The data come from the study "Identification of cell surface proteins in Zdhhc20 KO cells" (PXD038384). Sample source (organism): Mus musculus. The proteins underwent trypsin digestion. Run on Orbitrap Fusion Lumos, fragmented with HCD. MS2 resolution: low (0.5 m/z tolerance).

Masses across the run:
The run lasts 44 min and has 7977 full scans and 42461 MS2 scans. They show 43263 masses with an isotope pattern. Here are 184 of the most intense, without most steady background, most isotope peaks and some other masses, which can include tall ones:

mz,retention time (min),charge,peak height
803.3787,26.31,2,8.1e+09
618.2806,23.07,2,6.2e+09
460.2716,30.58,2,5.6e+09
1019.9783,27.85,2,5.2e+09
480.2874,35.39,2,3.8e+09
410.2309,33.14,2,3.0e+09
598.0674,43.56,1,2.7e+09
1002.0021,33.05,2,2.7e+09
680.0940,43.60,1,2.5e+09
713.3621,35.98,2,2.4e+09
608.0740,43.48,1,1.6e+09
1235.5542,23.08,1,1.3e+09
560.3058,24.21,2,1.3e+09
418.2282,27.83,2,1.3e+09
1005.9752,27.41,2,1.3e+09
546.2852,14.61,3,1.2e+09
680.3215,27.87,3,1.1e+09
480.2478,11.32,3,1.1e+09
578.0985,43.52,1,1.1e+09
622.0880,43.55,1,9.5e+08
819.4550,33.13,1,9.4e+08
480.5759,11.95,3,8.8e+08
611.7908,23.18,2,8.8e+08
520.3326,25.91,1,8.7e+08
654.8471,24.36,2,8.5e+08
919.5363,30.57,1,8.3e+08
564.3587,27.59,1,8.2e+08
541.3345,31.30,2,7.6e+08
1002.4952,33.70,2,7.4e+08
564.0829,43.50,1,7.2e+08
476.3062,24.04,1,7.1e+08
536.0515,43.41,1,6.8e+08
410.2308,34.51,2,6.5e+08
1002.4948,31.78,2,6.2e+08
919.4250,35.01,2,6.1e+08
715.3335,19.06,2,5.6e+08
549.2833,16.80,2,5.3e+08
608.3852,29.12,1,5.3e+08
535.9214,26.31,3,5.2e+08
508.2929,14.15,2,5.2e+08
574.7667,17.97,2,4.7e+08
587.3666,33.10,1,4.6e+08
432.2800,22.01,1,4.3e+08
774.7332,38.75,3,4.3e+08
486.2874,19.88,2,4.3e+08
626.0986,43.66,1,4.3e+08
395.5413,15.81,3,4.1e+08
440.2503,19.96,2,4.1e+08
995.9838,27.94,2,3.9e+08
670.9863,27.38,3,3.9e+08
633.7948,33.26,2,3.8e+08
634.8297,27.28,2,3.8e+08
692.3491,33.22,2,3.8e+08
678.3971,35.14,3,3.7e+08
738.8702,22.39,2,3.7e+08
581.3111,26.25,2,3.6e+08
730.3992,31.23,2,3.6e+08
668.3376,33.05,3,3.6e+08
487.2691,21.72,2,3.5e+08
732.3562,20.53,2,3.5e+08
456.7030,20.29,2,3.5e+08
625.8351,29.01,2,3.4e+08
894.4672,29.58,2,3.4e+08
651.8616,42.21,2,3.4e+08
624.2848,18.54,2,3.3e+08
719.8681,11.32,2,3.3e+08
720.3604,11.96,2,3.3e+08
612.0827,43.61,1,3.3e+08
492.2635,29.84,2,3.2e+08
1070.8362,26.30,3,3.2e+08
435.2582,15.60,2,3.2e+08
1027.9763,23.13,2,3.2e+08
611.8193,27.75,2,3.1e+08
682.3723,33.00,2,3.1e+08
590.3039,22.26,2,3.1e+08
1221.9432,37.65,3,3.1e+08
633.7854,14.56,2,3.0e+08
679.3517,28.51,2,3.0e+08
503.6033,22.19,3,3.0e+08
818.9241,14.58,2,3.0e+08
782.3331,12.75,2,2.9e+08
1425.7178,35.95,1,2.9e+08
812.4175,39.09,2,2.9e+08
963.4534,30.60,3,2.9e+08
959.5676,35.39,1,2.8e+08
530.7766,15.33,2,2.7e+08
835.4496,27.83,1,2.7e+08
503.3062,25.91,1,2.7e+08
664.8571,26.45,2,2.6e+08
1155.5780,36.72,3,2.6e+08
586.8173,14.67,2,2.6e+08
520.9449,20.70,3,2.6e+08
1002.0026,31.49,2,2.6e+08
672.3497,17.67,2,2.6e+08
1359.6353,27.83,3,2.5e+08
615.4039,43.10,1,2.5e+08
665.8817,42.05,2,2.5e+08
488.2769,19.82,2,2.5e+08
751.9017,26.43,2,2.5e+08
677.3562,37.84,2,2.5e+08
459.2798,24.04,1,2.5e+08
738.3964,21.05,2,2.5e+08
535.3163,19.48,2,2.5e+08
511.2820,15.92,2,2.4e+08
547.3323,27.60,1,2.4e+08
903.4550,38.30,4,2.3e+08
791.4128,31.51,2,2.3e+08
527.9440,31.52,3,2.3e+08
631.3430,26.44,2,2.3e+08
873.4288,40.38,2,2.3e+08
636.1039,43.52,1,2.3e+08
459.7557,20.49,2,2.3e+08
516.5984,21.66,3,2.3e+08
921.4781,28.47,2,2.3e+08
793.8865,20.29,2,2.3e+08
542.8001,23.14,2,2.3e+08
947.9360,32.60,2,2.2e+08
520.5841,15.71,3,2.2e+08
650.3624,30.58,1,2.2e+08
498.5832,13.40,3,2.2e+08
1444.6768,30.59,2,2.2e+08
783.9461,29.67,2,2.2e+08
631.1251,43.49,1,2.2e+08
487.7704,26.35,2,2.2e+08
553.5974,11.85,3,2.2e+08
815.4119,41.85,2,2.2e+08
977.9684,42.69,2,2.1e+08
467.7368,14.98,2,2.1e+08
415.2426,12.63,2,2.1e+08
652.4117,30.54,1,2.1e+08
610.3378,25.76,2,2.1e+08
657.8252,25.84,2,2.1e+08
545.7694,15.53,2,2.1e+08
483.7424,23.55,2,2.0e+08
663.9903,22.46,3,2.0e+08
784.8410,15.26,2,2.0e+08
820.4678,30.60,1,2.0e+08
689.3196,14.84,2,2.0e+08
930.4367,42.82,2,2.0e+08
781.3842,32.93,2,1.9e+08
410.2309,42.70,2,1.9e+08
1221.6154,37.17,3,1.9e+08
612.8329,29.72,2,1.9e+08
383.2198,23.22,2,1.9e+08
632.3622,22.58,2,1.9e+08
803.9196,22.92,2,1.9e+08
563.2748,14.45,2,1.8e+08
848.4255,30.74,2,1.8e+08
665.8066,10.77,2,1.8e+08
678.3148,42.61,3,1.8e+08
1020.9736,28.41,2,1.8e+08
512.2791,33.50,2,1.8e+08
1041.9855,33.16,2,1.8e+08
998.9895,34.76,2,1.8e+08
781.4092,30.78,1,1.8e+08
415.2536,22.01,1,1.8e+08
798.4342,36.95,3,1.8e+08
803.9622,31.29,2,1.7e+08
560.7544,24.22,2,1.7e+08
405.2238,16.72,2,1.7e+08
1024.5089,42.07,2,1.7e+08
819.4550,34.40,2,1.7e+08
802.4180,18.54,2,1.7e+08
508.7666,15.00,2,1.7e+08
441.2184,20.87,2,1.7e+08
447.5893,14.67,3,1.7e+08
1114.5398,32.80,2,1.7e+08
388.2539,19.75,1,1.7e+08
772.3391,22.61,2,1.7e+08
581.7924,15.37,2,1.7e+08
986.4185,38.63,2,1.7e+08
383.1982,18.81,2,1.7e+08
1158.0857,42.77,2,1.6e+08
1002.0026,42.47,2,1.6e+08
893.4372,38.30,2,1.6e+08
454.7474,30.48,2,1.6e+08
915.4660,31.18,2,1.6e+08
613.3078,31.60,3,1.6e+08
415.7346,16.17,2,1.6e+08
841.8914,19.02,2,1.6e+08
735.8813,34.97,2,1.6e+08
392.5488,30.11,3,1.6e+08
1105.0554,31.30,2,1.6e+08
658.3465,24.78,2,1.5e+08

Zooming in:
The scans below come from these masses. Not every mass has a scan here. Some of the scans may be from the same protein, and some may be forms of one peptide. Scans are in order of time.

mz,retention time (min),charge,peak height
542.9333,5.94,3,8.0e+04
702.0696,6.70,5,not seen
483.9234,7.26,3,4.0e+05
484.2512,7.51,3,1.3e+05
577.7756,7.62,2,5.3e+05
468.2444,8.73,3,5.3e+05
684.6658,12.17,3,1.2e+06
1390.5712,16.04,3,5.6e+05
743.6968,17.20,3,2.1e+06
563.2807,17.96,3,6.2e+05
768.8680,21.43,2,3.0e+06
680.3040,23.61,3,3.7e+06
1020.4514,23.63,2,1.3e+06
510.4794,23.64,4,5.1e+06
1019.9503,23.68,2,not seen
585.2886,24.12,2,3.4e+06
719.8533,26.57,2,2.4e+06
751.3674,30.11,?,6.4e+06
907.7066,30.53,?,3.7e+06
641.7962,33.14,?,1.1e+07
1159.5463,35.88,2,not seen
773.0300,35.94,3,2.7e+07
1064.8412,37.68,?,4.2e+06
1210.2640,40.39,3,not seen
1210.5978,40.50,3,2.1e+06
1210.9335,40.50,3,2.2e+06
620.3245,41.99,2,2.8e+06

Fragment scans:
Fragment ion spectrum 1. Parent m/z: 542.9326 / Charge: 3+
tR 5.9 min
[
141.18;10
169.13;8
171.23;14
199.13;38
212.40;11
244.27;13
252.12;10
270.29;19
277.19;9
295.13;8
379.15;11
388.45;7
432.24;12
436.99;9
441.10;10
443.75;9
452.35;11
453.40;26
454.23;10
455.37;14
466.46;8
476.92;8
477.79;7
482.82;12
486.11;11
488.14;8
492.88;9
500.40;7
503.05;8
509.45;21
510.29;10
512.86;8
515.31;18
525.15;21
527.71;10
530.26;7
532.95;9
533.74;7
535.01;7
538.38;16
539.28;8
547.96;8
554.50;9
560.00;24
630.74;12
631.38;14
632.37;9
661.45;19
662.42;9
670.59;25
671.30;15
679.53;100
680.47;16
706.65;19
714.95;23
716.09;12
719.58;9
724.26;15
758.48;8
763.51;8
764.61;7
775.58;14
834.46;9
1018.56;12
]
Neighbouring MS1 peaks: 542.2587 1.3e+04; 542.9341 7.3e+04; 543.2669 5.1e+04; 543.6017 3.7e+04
Fragment assignments:
171.23	a2
199.13	b2
252.12	b3-H2O
270.29	b3
388.45	y6^2+
432.24	y3
452.35	y7^2+
630.74	y10^2+
661.45	y5
662.42	y5 isotope
679.53	y11^2+
714.95	y12^2+
724.26	b7
758.48	y6-NH3
763.51	y13^2+
775.58	y6
834.46	b8-H2O
1018.56	y8
Matches:
  TPAPNQDQNTQERK (0.99)
Protein: InaD-like protein (Patj, Q63ZW7)

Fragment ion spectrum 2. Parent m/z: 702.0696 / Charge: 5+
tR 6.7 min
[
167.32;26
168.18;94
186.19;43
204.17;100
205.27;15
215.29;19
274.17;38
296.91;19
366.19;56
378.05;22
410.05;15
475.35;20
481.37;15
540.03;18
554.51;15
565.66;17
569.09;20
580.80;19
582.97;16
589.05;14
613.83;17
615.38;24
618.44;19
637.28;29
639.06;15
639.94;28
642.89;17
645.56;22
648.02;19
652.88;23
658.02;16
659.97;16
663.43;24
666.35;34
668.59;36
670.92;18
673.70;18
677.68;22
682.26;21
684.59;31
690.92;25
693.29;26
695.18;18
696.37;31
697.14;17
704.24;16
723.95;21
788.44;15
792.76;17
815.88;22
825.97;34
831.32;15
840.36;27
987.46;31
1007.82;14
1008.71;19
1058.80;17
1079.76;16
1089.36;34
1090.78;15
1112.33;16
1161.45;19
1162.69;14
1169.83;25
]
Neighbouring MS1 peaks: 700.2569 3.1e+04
Fragment assignments: none made
Matches: no peptide assigned

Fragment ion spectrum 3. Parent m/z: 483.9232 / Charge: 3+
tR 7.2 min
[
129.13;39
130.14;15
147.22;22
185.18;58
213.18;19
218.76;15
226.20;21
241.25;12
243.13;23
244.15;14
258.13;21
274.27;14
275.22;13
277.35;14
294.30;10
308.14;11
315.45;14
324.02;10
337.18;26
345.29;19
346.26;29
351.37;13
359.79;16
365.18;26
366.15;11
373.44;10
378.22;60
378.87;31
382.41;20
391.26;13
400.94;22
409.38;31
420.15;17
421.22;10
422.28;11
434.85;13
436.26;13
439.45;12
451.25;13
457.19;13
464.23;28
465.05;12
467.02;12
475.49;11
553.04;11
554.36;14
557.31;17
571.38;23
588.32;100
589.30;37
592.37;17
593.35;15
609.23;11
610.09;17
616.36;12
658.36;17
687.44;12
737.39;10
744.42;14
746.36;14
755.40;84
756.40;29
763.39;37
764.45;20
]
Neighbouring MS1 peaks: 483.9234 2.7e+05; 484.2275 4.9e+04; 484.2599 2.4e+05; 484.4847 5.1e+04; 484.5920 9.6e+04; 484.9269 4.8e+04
Fragment assignments:
129.13	y1-H2O
147.22	y1
258.13	y2-NH3
275.22	y2
308.14	b3
346.26	y3
365.18	b4
382.41	b8^2+
464.23	b5
553.04	b11^2+
588.32	y5
589.30	y5 isotope
592.37	b6
687.44	y6
744.42	y7
763.39	b8
764.45	b8 isotope
Matches:
  VAHGVQNGVNQAQK (0.99)
Protein: Suprabasin (Sbsn, Q8CIT9)

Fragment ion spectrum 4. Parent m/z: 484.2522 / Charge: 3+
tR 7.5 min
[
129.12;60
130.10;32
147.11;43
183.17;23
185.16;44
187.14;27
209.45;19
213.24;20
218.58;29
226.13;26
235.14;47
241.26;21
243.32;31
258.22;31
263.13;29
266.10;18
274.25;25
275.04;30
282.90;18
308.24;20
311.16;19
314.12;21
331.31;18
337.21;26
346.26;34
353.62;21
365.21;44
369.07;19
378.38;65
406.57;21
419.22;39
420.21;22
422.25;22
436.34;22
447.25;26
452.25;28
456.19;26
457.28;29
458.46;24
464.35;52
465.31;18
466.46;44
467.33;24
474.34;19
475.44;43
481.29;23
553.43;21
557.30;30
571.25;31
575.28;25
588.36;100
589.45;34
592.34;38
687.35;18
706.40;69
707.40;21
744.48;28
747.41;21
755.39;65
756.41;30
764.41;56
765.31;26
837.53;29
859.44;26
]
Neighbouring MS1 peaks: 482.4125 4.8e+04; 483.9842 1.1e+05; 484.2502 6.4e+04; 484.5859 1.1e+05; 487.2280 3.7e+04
Compared with scan 3, this peptide measures about 0.99 Da heavier. The peaks in common include that scan's b5, b6, b11^2+, y1, y3, y5, y6 and y7.
Fragment assignments:
129.12	y1-H2O
147.11	y1
183.17	b4^2+
308.24	b3
337.21	a4
346.26	y3
365.21	b4
436.34	a5
457.28	y4-NH3
464.35	b5
465.31	b5 isotope
474.34	y4
553.43	b11^2+
575.28	b6-NH3
588.36	y5
589.45	y5 isotope
592.34	b6
687.35	y6
744.48	y7
764.41	b8
765.31	b8 isotope
859.44	y8
Matches:
  VAHGVQN[Deamidated]GVNQAQK (0.95)
Protein: Suprabasin (Sbsn, Q8CIT9)

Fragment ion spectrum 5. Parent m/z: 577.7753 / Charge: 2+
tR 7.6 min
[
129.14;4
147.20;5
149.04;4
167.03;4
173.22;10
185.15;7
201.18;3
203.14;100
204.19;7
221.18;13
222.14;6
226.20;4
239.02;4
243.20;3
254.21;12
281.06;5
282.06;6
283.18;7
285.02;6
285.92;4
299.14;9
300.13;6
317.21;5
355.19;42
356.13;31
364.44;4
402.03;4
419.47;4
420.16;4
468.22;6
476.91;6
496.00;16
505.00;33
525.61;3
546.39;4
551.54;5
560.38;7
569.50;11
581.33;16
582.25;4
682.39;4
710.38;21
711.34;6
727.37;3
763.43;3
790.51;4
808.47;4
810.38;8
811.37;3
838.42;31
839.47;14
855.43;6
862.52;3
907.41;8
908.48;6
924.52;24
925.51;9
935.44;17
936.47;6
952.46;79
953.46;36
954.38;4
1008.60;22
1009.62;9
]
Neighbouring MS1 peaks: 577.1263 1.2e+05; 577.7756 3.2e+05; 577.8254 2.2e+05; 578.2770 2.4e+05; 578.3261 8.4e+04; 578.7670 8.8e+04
Fragment assignments:
129.14	a1
185.15	y2-H2O
203.14	y2
226.20	a2
254.21	b2
299.14	y3-H2O
317.21	y3
355.19	b3
581.33	b5
582.25	b5 isotope
682.39	a6
710.38	b6
711.34	b6 isotope
810.38	a7
838.42	b7
839.47	b7 isotope
924.52	a8
935.44	b8-NH3
936.47	b8-NH3 isotope
952.46	b8
953.46	b8 isotope
Matches:
  RPTPEEQNPS (0.99)
Protein: Interleukin-17 receptor A (Il17ra, Q60943)

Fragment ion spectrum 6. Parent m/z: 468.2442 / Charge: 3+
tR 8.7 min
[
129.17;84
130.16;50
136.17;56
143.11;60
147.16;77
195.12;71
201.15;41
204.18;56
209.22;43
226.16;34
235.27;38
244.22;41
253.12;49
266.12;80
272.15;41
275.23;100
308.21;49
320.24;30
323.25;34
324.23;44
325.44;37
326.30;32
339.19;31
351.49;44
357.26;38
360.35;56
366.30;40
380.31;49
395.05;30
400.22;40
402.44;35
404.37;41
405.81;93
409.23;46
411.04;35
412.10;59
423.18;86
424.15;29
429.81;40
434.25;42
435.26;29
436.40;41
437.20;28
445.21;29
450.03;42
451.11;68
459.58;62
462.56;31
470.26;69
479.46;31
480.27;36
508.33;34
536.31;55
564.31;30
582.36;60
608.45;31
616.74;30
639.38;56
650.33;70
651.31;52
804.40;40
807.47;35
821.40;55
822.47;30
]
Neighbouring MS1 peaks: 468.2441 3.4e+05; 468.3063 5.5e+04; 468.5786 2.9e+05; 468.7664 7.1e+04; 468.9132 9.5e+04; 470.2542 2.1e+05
Fragment assignments:
129.17	y1-H2O
143.11	a2
147.16	y1
204.18	y2
275.23	y3
308.21	b3
320.24	y7^2+
423.18	b4
424.15	b4 isotope
434.25	y9^2+
462.56	parent-H2O^3+
536.31	b5
564.31	y6-H2O
582.36	y6
616.74	y12^2+
639.38	y7
650.33	b6
821.40	b8
822.47	b8 isotope
Matches:
  VAHDINNGIGHAGK (0.99)
Protein: Suprabasin (Sbsn, Q8CIT9)

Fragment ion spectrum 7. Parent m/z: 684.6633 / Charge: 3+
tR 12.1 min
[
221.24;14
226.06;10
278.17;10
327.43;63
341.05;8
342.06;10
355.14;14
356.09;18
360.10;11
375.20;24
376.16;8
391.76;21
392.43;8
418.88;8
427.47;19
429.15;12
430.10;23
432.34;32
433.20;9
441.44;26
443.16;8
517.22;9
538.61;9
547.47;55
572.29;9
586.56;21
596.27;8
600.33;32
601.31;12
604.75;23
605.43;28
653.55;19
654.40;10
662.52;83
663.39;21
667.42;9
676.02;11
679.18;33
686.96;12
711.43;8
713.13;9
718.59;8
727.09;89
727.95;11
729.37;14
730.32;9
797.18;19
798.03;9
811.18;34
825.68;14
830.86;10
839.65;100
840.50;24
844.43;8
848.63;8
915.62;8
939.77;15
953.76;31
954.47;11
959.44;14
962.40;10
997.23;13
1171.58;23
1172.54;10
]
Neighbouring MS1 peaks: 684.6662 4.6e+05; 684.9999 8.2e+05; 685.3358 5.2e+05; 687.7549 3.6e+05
Fragment assignments:
221.24	b3^2+
278.17	y2
327.43	b5^2+
375.20	y3
376.16	y3 isotope
391.76	b6^2+
432.34	y4
433.20	y4 isotope
441.44	b3 or b7^2+
538.61	b4 or b9-H2O^2+
547.47	b9^2+
586.56	y11^2+
600.33	y6
601.31	y6 isotope
604.75	b10^2+
653.55	b5 or b11-H2O^2+
662.52	b11^2+
711.43	y7-H2O
727.09	b12^2+
729.37	y7
811.18	b14^2+
839.65	b15^2+
844.43	y8
953.76	b17^2+
959.44	y9
1171.58	y11
1172.54	y11 isotope
Matches:
  RKRPDEVPDDDEPAGPMK (0.99)
Protein: Neuroplastin (Nptn, P97300)

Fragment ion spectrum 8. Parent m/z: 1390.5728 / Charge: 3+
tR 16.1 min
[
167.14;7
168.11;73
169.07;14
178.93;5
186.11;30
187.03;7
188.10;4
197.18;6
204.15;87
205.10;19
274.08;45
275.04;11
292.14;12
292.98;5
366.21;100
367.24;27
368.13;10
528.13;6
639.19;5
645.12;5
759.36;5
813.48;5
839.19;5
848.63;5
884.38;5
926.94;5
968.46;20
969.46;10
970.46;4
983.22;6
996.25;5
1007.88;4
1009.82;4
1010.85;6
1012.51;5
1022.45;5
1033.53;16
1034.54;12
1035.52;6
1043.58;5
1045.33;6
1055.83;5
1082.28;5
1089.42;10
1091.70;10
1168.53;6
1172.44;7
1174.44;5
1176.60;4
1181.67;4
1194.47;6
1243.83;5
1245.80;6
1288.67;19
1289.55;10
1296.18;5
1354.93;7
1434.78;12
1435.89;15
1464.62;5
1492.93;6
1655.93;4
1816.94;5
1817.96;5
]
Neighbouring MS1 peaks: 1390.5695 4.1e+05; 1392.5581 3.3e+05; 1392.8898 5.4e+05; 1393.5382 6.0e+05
Fragment assignments: none made
Matches: not identified

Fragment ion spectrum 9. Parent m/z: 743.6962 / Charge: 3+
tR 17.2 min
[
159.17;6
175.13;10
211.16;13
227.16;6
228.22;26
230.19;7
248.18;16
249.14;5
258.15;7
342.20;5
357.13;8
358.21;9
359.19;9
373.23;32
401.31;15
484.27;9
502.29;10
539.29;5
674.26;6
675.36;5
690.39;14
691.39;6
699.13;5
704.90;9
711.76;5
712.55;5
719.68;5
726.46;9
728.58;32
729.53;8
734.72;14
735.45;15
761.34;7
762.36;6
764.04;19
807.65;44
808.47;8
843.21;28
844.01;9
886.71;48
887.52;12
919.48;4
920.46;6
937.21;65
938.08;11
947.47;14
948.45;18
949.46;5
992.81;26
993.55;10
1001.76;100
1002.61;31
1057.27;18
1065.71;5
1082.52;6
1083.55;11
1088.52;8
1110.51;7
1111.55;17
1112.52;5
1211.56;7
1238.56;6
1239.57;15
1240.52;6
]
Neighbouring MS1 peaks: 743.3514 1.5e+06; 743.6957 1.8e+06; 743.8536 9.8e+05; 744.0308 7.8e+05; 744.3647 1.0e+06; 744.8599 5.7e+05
Fragment assignments:
175.13	y1
211.16	b2-NH3
228.22	b2
357.13	b3
401.31	y3
484.27	b10-H2O^2+
690.39	y6
691.39	y6 isotope
728.58	y13^2+
761.34	b15-H2O^2+
764.04	y14^2+
807.65	y15^2+
843.21	y16^2+
886.71	y17^2+
937.21	y18^2+
1001.76	y19^2+
1065.71	y20^2+
1088.52	y10
1238.56	b12
Matches:
  VQETSASAPNRPGEDSSDLIR (0.99)
Protein: Tensin-4 (Tns4, Q8BZ33)

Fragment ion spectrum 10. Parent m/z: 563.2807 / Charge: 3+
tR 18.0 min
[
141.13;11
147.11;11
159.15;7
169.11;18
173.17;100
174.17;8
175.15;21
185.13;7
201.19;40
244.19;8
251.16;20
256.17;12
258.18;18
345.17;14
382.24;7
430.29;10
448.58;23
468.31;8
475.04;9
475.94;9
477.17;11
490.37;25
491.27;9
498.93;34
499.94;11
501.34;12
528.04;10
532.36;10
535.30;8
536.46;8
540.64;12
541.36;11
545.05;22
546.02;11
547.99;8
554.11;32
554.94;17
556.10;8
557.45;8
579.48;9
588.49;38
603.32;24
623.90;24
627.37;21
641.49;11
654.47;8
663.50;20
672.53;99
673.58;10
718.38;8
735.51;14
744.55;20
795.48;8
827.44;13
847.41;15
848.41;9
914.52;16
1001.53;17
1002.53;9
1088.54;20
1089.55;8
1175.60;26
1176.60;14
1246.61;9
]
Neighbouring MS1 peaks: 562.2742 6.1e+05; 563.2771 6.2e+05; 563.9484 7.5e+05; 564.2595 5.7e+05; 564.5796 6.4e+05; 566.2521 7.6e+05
Fragment assignments:
173.17	a2
175.15	y1
201.19	b2
258.18	b3
345.17	b4
475.04	b11^2+
490.37	y4
491.27	y4 isotope
501.34	y9^2+
545.05	y10^2+
557.45	parent-H2O^3+
579.48	y11-H2O^2+
588.49	y11^2+
623.90	y12^2+
627.37	y5
663.50	y13-H2O^2+
672.53	y13^2+
735.51	y15-H2O^2+
744.55	y15^2+
827.44	y7
914.52	y8
1001.53	y9
1002.53	y9 isotope
1088.54	y10
1089.55	y10 isotope
1175.60	y11
1176.60	y11 isotope
1246.61	y12
Matches:
  SLGSPASSSSSLHSLDR (0.99)
Protein: Tensin-4 (Tns4, Q8BZ33)

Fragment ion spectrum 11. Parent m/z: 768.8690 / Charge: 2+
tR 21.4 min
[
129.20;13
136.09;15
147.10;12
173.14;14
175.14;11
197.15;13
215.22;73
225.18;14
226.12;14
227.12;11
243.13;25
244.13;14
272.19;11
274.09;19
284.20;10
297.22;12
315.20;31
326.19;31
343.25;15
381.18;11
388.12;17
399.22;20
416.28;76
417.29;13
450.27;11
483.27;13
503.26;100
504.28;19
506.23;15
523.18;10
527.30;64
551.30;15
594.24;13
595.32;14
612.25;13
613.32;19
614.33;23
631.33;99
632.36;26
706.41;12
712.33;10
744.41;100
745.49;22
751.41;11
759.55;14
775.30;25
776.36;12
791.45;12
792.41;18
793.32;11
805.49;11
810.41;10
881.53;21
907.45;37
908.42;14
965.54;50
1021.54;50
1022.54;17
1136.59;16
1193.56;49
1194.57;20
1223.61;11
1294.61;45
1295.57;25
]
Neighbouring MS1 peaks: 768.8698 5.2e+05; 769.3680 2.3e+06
Fragment assignments:
136.09	immonium Y
175.14	y1
215.22	a2
225.18	b2-H2O
243.13	b2
326.19	b3-H2O
399.22	y4-NH3
416.28	y4
417.29	y4 isotope
503.26	y5
504.28	y5 isotope
612.25	b6-H2O
613.32	y6-H2O or b6-NH3
614.33	y6-NH3
631.33	y6
632.36	y6 isotope
744.41	y7
745.49	y7 isotope
775.30	b7-H2O
907.45	y8
908.42	y8 isotope
1021.54	y9
1022.54	y9 isotope
1136.59	y10
1193.56	y11
1194.57	y11 isotope
1294.61	y12
1295.57	y12 isotope
Matches:
  ELTGDNYLQSPSGR (0.99)
Protein: Interleukin-17 receptor A (Il17ra, Q60943)

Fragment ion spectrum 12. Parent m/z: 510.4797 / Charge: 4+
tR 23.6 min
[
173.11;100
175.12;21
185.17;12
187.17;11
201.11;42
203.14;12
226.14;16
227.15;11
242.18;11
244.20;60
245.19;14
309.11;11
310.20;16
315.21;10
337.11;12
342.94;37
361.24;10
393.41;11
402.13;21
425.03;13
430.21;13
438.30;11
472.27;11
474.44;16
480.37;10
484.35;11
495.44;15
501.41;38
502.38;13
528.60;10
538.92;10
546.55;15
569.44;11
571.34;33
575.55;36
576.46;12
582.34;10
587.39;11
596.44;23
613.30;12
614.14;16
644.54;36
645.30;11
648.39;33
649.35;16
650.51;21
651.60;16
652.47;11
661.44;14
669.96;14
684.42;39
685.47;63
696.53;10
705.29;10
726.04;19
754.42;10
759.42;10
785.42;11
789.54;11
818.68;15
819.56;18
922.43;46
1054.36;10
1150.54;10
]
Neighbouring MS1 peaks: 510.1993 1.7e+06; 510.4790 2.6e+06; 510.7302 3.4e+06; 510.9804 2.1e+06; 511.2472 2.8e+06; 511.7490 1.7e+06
Fragment assignments:
173.11	a2
201.11	b2
226.14	y2-H2O
244.20	y2
315.21	y3
393.41	y7^2+
402.13	y4
430.21	y11^3+
484.35	y5-NH3 or y12^3+
501.41	y5
502.38	y5 isotope
644.54	y11^2+
648.39	y6
649.35	y6 isotope
696.53	b12^2+
726.04	y12^2+
785.42	y7
819.56	b14^2+
1150.54	y10
Matches:
  AEDSGEYHCVYHFVSAPK (0.99)
Protein: Neuroplastin (Nptn, P97300)

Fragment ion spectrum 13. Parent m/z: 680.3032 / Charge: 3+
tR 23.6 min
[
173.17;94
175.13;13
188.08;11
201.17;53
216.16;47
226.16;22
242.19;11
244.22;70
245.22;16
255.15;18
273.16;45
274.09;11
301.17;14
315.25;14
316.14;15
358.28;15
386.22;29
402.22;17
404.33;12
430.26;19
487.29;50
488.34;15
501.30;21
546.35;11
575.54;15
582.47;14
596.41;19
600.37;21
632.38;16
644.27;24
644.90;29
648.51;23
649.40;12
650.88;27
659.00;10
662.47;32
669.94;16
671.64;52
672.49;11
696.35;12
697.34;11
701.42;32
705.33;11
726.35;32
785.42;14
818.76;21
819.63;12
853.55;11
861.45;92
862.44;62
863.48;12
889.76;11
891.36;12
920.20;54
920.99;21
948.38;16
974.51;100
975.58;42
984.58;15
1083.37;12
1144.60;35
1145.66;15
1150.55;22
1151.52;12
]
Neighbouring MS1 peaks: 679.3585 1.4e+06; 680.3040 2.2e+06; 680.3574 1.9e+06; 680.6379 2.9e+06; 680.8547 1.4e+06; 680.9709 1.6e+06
The same neutral mass as scan 12, in a different charge state and at about the same time. Recurring here: scan 12's y3, y4, y5, y6, y7, y10, y11^2+ and y11^3+.
Fragment assignments:
173.17	a2
201.17	b2
226.16	y2-H2O
244.22	y2
315.25	y3
316.14	b3
402.22	y4
430.26	y11^3+
501.30	y5
546.35	b10^2+ or y14^3+
644.27	y11^2+
648.51	y6
649.40	y6 isotope
696.35	b12^2+
785.42	y7
920.20	y16^2+
948.38	y8
984.58	y17^2+
1150.55	y10
1151.52	y10 isotope
Matches:
  AEDSGEYHCVYHFVSAPK (0.99)
Protein: Neuroplastin (Nptn, P97300)

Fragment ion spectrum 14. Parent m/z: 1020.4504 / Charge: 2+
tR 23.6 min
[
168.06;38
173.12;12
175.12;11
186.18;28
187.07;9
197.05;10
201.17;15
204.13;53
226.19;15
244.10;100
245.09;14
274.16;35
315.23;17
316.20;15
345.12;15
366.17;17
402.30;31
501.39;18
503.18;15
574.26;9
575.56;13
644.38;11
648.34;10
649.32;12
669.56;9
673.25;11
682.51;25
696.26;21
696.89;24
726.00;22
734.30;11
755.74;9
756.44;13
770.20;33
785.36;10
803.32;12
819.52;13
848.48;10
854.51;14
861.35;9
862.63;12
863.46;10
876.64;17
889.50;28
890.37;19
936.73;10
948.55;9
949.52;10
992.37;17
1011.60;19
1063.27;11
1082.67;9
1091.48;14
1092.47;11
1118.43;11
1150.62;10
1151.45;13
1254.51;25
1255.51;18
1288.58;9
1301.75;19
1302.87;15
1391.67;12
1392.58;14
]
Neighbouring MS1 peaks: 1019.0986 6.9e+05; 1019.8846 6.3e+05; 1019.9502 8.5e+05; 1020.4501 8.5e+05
Fragment assignments:
173.12	a2
201.17	b2
226.19	y2-H2O
244.10	y2
315.23	y3
316.20	b3
402.30	y4
501.39	y5
644.38	y11^2+
648.34	y6
726.00	y12^2+
734.30	b7-H2O
770.20	b13^2+
785.36	y7
861.35	a8
862.63	y15^2+
948.55	y8
992.37	b9
1091.48	b10
1092.47	b10 isotope
1150.62	y10
1254.51	b11
1255.51	b11 isotope
1391.67	b12
Matches:
  AEDSGEYHCVYHFVSAPK as its M+1 isotope (0.99)
Protein: Neuroplastin (Nptn, P97300)

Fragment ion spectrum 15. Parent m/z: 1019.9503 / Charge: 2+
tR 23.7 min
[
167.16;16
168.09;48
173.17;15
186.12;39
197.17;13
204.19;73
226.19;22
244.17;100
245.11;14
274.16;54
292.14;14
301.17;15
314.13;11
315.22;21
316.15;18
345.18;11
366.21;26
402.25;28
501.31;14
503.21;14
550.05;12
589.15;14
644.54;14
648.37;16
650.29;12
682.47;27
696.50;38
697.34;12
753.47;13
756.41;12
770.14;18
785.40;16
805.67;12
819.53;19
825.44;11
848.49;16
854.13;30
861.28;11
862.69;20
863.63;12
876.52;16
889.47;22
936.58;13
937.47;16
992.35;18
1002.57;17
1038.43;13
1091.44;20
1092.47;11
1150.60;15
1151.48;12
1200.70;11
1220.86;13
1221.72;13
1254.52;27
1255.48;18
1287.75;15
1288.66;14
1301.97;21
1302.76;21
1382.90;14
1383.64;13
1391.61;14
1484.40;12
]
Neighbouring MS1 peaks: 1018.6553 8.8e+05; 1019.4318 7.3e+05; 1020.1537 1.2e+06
The same neutral mass as scan 13, at another charge and at about the same time. Shared peaks include that scan's y2, y3, y4, y5, y6, y7, y10 and y11^2+.
Fragment assignments:
173.17	a2
226.19	y2-H2O
244.17	y2
315.22	y3
316.15	b3
402.25	y4
501.31	y5
589.15	b6
644.54	y11^2+
648.37	y6
696.50	b12^2+
785.40	y7
861.28	a8
992.35	b9
1091.44	b10
1092.47	b10 isotope
1150.60	y10
1151.48	y10 isotope
1254.52	b11
1255.48	b11 isotope
1287.75	y11
1288.66	y11 isotope
1391.61	b12
Matches:
  AEDSGEYHCVYHFVSAPK (0.99)
Protein: Neuroplastin (Nptn, P97300)

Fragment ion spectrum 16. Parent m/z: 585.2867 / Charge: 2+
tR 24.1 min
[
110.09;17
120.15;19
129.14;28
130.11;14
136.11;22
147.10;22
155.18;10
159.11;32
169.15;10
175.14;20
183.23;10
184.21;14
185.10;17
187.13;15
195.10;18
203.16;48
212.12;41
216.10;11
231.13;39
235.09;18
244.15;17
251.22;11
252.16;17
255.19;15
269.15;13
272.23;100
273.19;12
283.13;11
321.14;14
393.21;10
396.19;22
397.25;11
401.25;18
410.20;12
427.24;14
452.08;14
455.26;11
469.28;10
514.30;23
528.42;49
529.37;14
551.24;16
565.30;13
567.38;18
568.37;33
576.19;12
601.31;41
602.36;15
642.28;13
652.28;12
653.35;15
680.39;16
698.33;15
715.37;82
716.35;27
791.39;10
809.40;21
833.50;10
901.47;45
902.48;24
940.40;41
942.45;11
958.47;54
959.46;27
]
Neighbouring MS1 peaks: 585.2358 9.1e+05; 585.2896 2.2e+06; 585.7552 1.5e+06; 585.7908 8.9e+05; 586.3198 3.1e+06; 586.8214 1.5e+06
Fragment assignments:
159.11	immonium W
175.14	y1
184.21	a2
195.10	b2-NH3
212.12	b2
251.22	b3-H2O
252.16	b3-NH3
255.19	y2-NH3
269.15	b3
272.23	y2
401.25	y3
427.24	a4
455.26	b4
514.30	y4
528.42	y9^2+
551.24	b5-H2O
576.19	parent-H2O^2+
601.31	y5
602.36	y5 isotope
698.33	y6-NH3
715.37	y6
716.35	y6 isotope
901.47	y7
902.48	y7 isotope
958.47	y8
959.46	y8 isotope
Matches:
  NPGWNSLEPR (0.99)
Protein: Interleukin-17 receptor A (Il17ra, Q60943)

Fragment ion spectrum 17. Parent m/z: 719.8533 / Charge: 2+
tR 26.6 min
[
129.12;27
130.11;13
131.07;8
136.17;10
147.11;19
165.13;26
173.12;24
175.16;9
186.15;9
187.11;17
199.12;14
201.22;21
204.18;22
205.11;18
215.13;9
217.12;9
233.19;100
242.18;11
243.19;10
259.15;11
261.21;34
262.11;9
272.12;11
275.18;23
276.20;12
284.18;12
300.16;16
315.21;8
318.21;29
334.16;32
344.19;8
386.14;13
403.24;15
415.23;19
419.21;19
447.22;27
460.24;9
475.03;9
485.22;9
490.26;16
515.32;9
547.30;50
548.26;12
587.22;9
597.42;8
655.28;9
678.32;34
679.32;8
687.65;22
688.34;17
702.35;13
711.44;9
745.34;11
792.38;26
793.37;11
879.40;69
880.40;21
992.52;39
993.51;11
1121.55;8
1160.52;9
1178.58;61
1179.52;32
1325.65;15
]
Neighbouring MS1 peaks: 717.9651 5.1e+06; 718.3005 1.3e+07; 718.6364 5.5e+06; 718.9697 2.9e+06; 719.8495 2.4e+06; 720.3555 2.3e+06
Fragment assignments:
129.12	y1-H2O
147.11	y1
186.15	y2-H2O
187.11	y2-NH3
204.18	y2
233.19	a2
261.21	b2
275.18	y3
300.16	b3-H2O
318.21	b3
403.24	y4
419.21	a4
447.22	b4
490.26	y5
547.30	y6
548.26	y6 isotope
678.32	y7
679.32	y7 isotope
792.38	y8
793.37	y8 isotope
879.40	y9
880.40	y9 isotope
992.52	y10
993.51	y10 isotope
1121.55	y11
1160.52	y12-H2O
1178.58	y12
1179.52	y12 isotope
1325.65	y13
Matches:
  IFGELSNMGSQAGK (0.99)
Protein: Suprabasin (Sbsn, Q8CIT9)

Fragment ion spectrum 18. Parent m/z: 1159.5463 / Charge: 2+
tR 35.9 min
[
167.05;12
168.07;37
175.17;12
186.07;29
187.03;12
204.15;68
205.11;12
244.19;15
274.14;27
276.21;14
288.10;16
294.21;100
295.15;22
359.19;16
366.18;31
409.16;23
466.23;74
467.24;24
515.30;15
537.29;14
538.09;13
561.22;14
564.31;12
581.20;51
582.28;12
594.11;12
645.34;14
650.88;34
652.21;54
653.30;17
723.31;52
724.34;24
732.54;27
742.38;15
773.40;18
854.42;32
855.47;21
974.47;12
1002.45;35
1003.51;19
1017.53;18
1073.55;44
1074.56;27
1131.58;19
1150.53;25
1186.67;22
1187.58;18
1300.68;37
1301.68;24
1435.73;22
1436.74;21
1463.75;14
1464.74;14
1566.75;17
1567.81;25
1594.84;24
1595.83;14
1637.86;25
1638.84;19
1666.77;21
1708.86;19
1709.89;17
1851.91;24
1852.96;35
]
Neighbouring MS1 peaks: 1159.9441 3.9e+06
Fragment assignments:
276.21	y2-H2O
294.21	y2
359.19	b3
409.16	y3
466.23	y4
467.24	y4 isotope
515.30	b4
564.31	y5-NH3
581.20	y5
582.28	y5 isotope
650.88	b11^2+
652.21	y6
653.30	y6 isotope
723.31	y7
732.54	b12^2+
742.38	b6
854.42	y8
974.47	a8
1002.45	b8
1003.51	b8 isotope
1017.53	y9
1073.55	b9
1074.56	b9 isotope
1131.58	y10
1186.67	b10
1187.58	b10 isotope
1300.68	b11
1301.68	b11 isotope
1435.73	a12
1463.75	b12
1464.74	b12 isotope
1566.75	a13
1594.84	b13
1595.83	b13 isotope
1637.86	a14
1708.86	a15
1851.91	b16
Matches:
  FPNRLNMEAINYMAADGDFK as its M+1 isotope (0.99)
Protein: Galectin-1 (Lgals1, P16045)

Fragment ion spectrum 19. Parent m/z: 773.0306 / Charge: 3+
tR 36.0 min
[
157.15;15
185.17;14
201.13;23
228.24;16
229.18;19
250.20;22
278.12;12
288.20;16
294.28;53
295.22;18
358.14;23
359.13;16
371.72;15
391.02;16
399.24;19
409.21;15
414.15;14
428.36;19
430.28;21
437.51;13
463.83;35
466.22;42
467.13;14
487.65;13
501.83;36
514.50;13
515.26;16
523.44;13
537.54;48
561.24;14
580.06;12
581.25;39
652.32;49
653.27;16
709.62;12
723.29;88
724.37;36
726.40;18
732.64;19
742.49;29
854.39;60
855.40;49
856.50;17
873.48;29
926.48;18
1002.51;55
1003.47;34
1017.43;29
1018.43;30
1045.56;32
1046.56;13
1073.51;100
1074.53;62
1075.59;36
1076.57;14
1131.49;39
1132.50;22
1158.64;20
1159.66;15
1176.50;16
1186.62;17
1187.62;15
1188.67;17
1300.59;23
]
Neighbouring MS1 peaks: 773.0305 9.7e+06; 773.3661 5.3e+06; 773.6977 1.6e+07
Fragment assignments:
294.28	y2
371.72	b6^2+
409.21	y3
437.51	b7^2+
466.22	y4
467.13	y4 isotope
501.83	b8^2+
515.26	b4
537.54	b9^2+
581.25	y5
652.32	y6
653.27	y6 isotope
723.29	y7
724.37	y7 isotope
732.64	b12^2+
742.49	b6
854.39	y8
873.48	b7
926.48	b16^2+
1002.51	b8
1003.47	b8 isotope
1017.43	y9
1045.56	a9
1073.51	b9
1074.53	b9 isotope
1131.49	y10
1132.50	y10 isotope
1186.62	b10
1187.62	b10 isotope
1300.59	b11
Matches:
  FPNRLNMEAINYMAADGDFK (0.99)
Protein: Galectin-1 (Lgals1, P16045)

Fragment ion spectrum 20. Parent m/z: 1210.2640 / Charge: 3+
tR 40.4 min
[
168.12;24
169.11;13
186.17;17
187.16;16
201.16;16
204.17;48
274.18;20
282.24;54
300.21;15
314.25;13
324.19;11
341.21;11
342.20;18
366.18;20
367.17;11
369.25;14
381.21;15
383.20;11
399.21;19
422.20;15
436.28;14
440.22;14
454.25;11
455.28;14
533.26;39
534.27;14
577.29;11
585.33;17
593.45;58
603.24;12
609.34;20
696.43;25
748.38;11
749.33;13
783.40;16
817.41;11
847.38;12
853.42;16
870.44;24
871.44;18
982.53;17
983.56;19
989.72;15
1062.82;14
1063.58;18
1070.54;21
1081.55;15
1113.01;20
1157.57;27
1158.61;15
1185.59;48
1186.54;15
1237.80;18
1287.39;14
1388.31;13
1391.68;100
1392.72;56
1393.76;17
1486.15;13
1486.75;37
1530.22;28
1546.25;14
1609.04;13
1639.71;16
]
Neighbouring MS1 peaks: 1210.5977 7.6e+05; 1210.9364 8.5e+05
Fragment assignments:
282.24	b3-H2O
300.21	b3
436.28	y4
533.26	y5
534.27	y5 isotope
696.43	y6
783.40	y7
853.42	y8-NH3
870.44	y8
983.56	y9
989.72	y19^2+
1070.54	y10
1113.01	y21^2+
1157.57	y11
1158.61	y11 isotope
1237.80	y23^2+
1287.39	y24^2+
1388.31	y26^2+
1391.68	y13
1392.72	y13 isotope
1486.15	y28^2+
1530.22	y29^2+
1609.04	y31^2+
Matches:
  VSILSASPVSDVSYVFGSNQSLPHSSLSSYPSSSR (0.99)
Protein: Tensin-4 (Tns4, Q8BZ33)

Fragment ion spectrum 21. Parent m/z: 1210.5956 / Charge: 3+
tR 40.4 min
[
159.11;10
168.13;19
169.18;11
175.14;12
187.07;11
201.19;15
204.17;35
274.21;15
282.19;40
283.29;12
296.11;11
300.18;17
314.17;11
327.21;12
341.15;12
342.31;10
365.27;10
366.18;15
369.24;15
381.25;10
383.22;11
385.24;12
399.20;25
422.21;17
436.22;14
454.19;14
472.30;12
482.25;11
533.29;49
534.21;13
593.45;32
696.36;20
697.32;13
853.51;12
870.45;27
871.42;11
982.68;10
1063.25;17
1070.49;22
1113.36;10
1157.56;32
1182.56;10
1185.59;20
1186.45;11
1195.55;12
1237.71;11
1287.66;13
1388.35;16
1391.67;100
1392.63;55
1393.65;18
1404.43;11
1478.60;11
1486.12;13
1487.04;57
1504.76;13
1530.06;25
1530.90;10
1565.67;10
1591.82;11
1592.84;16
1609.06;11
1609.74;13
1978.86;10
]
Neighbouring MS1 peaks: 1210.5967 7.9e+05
Against scan 20, this peptide measures about 0.99 Da heavier. Shared peaks include scan 20's y6, y8, y10, y11, y13, y21^2+, y24^2+ and y29^2+.
Fragment assignments:
159.11	a2
175.14	y1
187.07	b2
282.19	b3-H2O
300.18	b3
436.22	y4
472.30	a5
482.25	b5-H2O
533.29	y5
534.21	y5 isotope
696.36	y6
870.45	y8
871.42	y8 isotope
1070.49	y10
1113.36	y21^2+
1157.56	y11
1185.59	y22-H2O^2+
1287.66	y24^2+
1391.67	y13
1392.63	y13 isotope
1487.04	y28^2+
1504.76	y14 or b15
1530.06	y29^2+
1565.67	y30^2+
1591.82	y15
1609.74	y31^2+
1978.86	y19
Matches:
  VSILSASPVSDVSYVFGSN[Deamidated]QSLPHSSLSSYPSSSR (0.55)
  VSILSASPVSDVSYVFGSNQ[Deamidated]SLPHSSLSSYPSSSR (0.30)
  something unlisted (0.15)
Too few site-determining ions to place the modification firmly.
Protein: Tensin-4 (Tns4, Q8BZ33)

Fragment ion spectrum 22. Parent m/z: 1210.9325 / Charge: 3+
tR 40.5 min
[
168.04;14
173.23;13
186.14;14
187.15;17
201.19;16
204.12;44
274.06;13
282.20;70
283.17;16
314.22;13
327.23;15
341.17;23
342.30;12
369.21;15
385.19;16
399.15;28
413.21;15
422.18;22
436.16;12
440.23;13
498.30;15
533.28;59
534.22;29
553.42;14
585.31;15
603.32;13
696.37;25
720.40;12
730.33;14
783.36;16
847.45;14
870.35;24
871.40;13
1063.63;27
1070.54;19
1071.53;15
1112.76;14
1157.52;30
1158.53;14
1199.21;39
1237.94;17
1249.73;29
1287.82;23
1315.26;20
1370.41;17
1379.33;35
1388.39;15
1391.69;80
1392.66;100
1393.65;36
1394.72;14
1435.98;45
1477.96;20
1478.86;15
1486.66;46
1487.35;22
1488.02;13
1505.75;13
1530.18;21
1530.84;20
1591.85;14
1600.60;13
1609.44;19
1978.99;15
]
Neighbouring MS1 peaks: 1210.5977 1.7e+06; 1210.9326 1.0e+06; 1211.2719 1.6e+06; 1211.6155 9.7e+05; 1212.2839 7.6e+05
Fragment assignments:
187.15	b2
282.20	b3-H2O
413.21	b4
436.16	y4
533.28	y5
553.42	b6-H2O
696.37	y6
783.36	y7
870.35	y8
871.40	y8 isotope
1063.63	y20^2+ or b21^2+
1070.54	y10
1071.53	y10 isotope
1157.52	y11
1158.53	y11 isotope
1237.94	y23^2+
1287.82	y24^2+
1315.26	b26-H2O^2+
1391.69	y13
1477.96	y28-H2O^2+
1486.66	y28^2+
1530.18	y29^2+
1591.85	y15
1609.44	y31^2+
1978.99	y19
Matches:
  VSILSASPVSDVSYVFGSN[Deamidated]QSLPHSSLSSYPSSSR as its M+1 isotope (0.65)
  VSILSASPVSDVSYVFGSNQ[Deamidated]SLPHSSLSSYPSSSR as its M+1 isotope (0.20)
Protein: Tensin-4 (Tns4, Q8BZ33)

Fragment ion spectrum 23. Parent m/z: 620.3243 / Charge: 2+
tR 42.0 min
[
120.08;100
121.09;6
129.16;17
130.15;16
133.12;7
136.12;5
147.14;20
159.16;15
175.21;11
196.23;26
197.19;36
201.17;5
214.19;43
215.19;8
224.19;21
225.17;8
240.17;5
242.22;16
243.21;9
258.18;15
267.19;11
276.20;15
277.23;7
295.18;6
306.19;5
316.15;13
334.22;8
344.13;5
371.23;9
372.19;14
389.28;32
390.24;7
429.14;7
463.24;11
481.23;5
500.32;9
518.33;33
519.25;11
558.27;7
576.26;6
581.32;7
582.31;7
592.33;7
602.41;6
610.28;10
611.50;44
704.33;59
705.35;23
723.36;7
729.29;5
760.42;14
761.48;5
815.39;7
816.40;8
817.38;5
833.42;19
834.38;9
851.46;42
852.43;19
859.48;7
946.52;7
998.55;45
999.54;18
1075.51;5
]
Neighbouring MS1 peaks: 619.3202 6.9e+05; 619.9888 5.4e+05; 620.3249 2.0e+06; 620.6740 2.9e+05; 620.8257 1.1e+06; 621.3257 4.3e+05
Fragment assignments:
120.08	immonium F
129.16	y1-H2O
147.14	y1
159.16	immonium W
214.19	a2
224.19	b2-H2O
242.22	b2
258.18	y2-H2O
276.20	y2
371.23	b3-H2O or y3-H2O
372.19	b3-NH3
389.28	y3 or b3
518.33	y4
519.25	y4 isotope
611.50	parent-H2O^2+
704.33	y5
833.42	b6-H2O or y6-H2O
851.46	y6
852.43	y6 isotope
946.52	b7-H2O
998.55	y7
999.54	y7 isotope
1075.51	b8-H2O
Matches:
  QLFFWELEK (0.99)
Protein: Interleukin-17 receptor A (Il17ra, Q60943)

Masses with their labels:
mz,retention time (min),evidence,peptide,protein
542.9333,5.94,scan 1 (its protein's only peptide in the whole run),TPAPNQDQNTQERK,Patj (rests on one peptide)
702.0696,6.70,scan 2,unlabelled,-
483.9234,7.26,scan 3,VAHGVQNGVNQAQK,Sbsn
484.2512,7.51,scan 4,VAHGVQN[Deamidated]GVNQAQK,Sbsn
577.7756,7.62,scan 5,RPTPEEQNPS,Il17ra
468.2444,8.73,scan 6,VAHDINNGIGHAGK,Sbsn
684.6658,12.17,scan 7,RKRPDEVPDDDEPAGPMK,Nptn
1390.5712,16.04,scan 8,unlabelled,-
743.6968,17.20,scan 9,VQETSASAPNRPGEDSSDLIR,Tns4
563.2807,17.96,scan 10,SLGSPASSSSSLHSLDR,Tns4
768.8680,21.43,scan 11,ELTGDNYLQSPSGR,Il17ra
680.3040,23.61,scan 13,AEDSGEYHCVYHFVSAPK,Nptn
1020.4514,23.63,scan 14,AEDSGEYHCVYHFVSAPK as its M+1 isotope,Nptn
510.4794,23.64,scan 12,AEDSGEYHCVYHFVSAPK,Nptn
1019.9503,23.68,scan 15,AEDSGEYHCVYHFVSAPK,Nptn
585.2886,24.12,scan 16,NPGWNSLEPR,Il17ra
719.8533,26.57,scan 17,IFGELSNMGSQAGK,Sbsn
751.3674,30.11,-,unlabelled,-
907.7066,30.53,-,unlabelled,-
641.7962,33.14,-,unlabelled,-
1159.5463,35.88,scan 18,FPNRLNMEAINYMAADGDFK as its M+1 isotope,Lgals1
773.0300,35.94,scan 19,FPNRLNMEAINYMAADGDFK,Lgals1
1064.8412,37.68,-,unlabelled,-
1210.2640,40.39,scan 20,VSILSASPVSDVSYVFGSNQSLPHSSLSSYPSSSR,Tns4
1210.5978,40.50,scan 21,VSILSASPVSDVSYVFGSN[Deamidated]QSLPHSSLSSYPSSSR (site uncertain),Tns4
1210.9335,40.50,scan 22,VSILSASPVSDVSYVFGSN[Deamidated]QSLPHSSLSSYPSSSR as its M+1 isotope (uncertain),Tns4
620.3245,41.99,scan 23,QLFFWELEK,Il17ra

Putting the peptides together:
- Scans 3, 4, 6 and 17: 3 peptides of Suprabasin (Sbsn, Q8CIT9). These scans cover residues 68-81, 90-103 and 493-506 of its 700 residues.
- Scans 5, 11, 16 and 23: 4 peptides of Interleukin-17 receptor A (Il17ra, Q60943). These scans cover residues 555-568 and 836-864 of its 864 residues.
- Scans 7, 12, 13, 14 and 15: 2 peptides of Neuroplastin (Nptn, P97300). These scans cover residues 209-226 and 362-379 of its 397 residues.
- Scans 9, 10, 20, 21 and 22: 3 peptides of Tensin-4 (Tns4, Q8BZ33). These scans cover residues 251-302 and 469-489 of its 696 residues.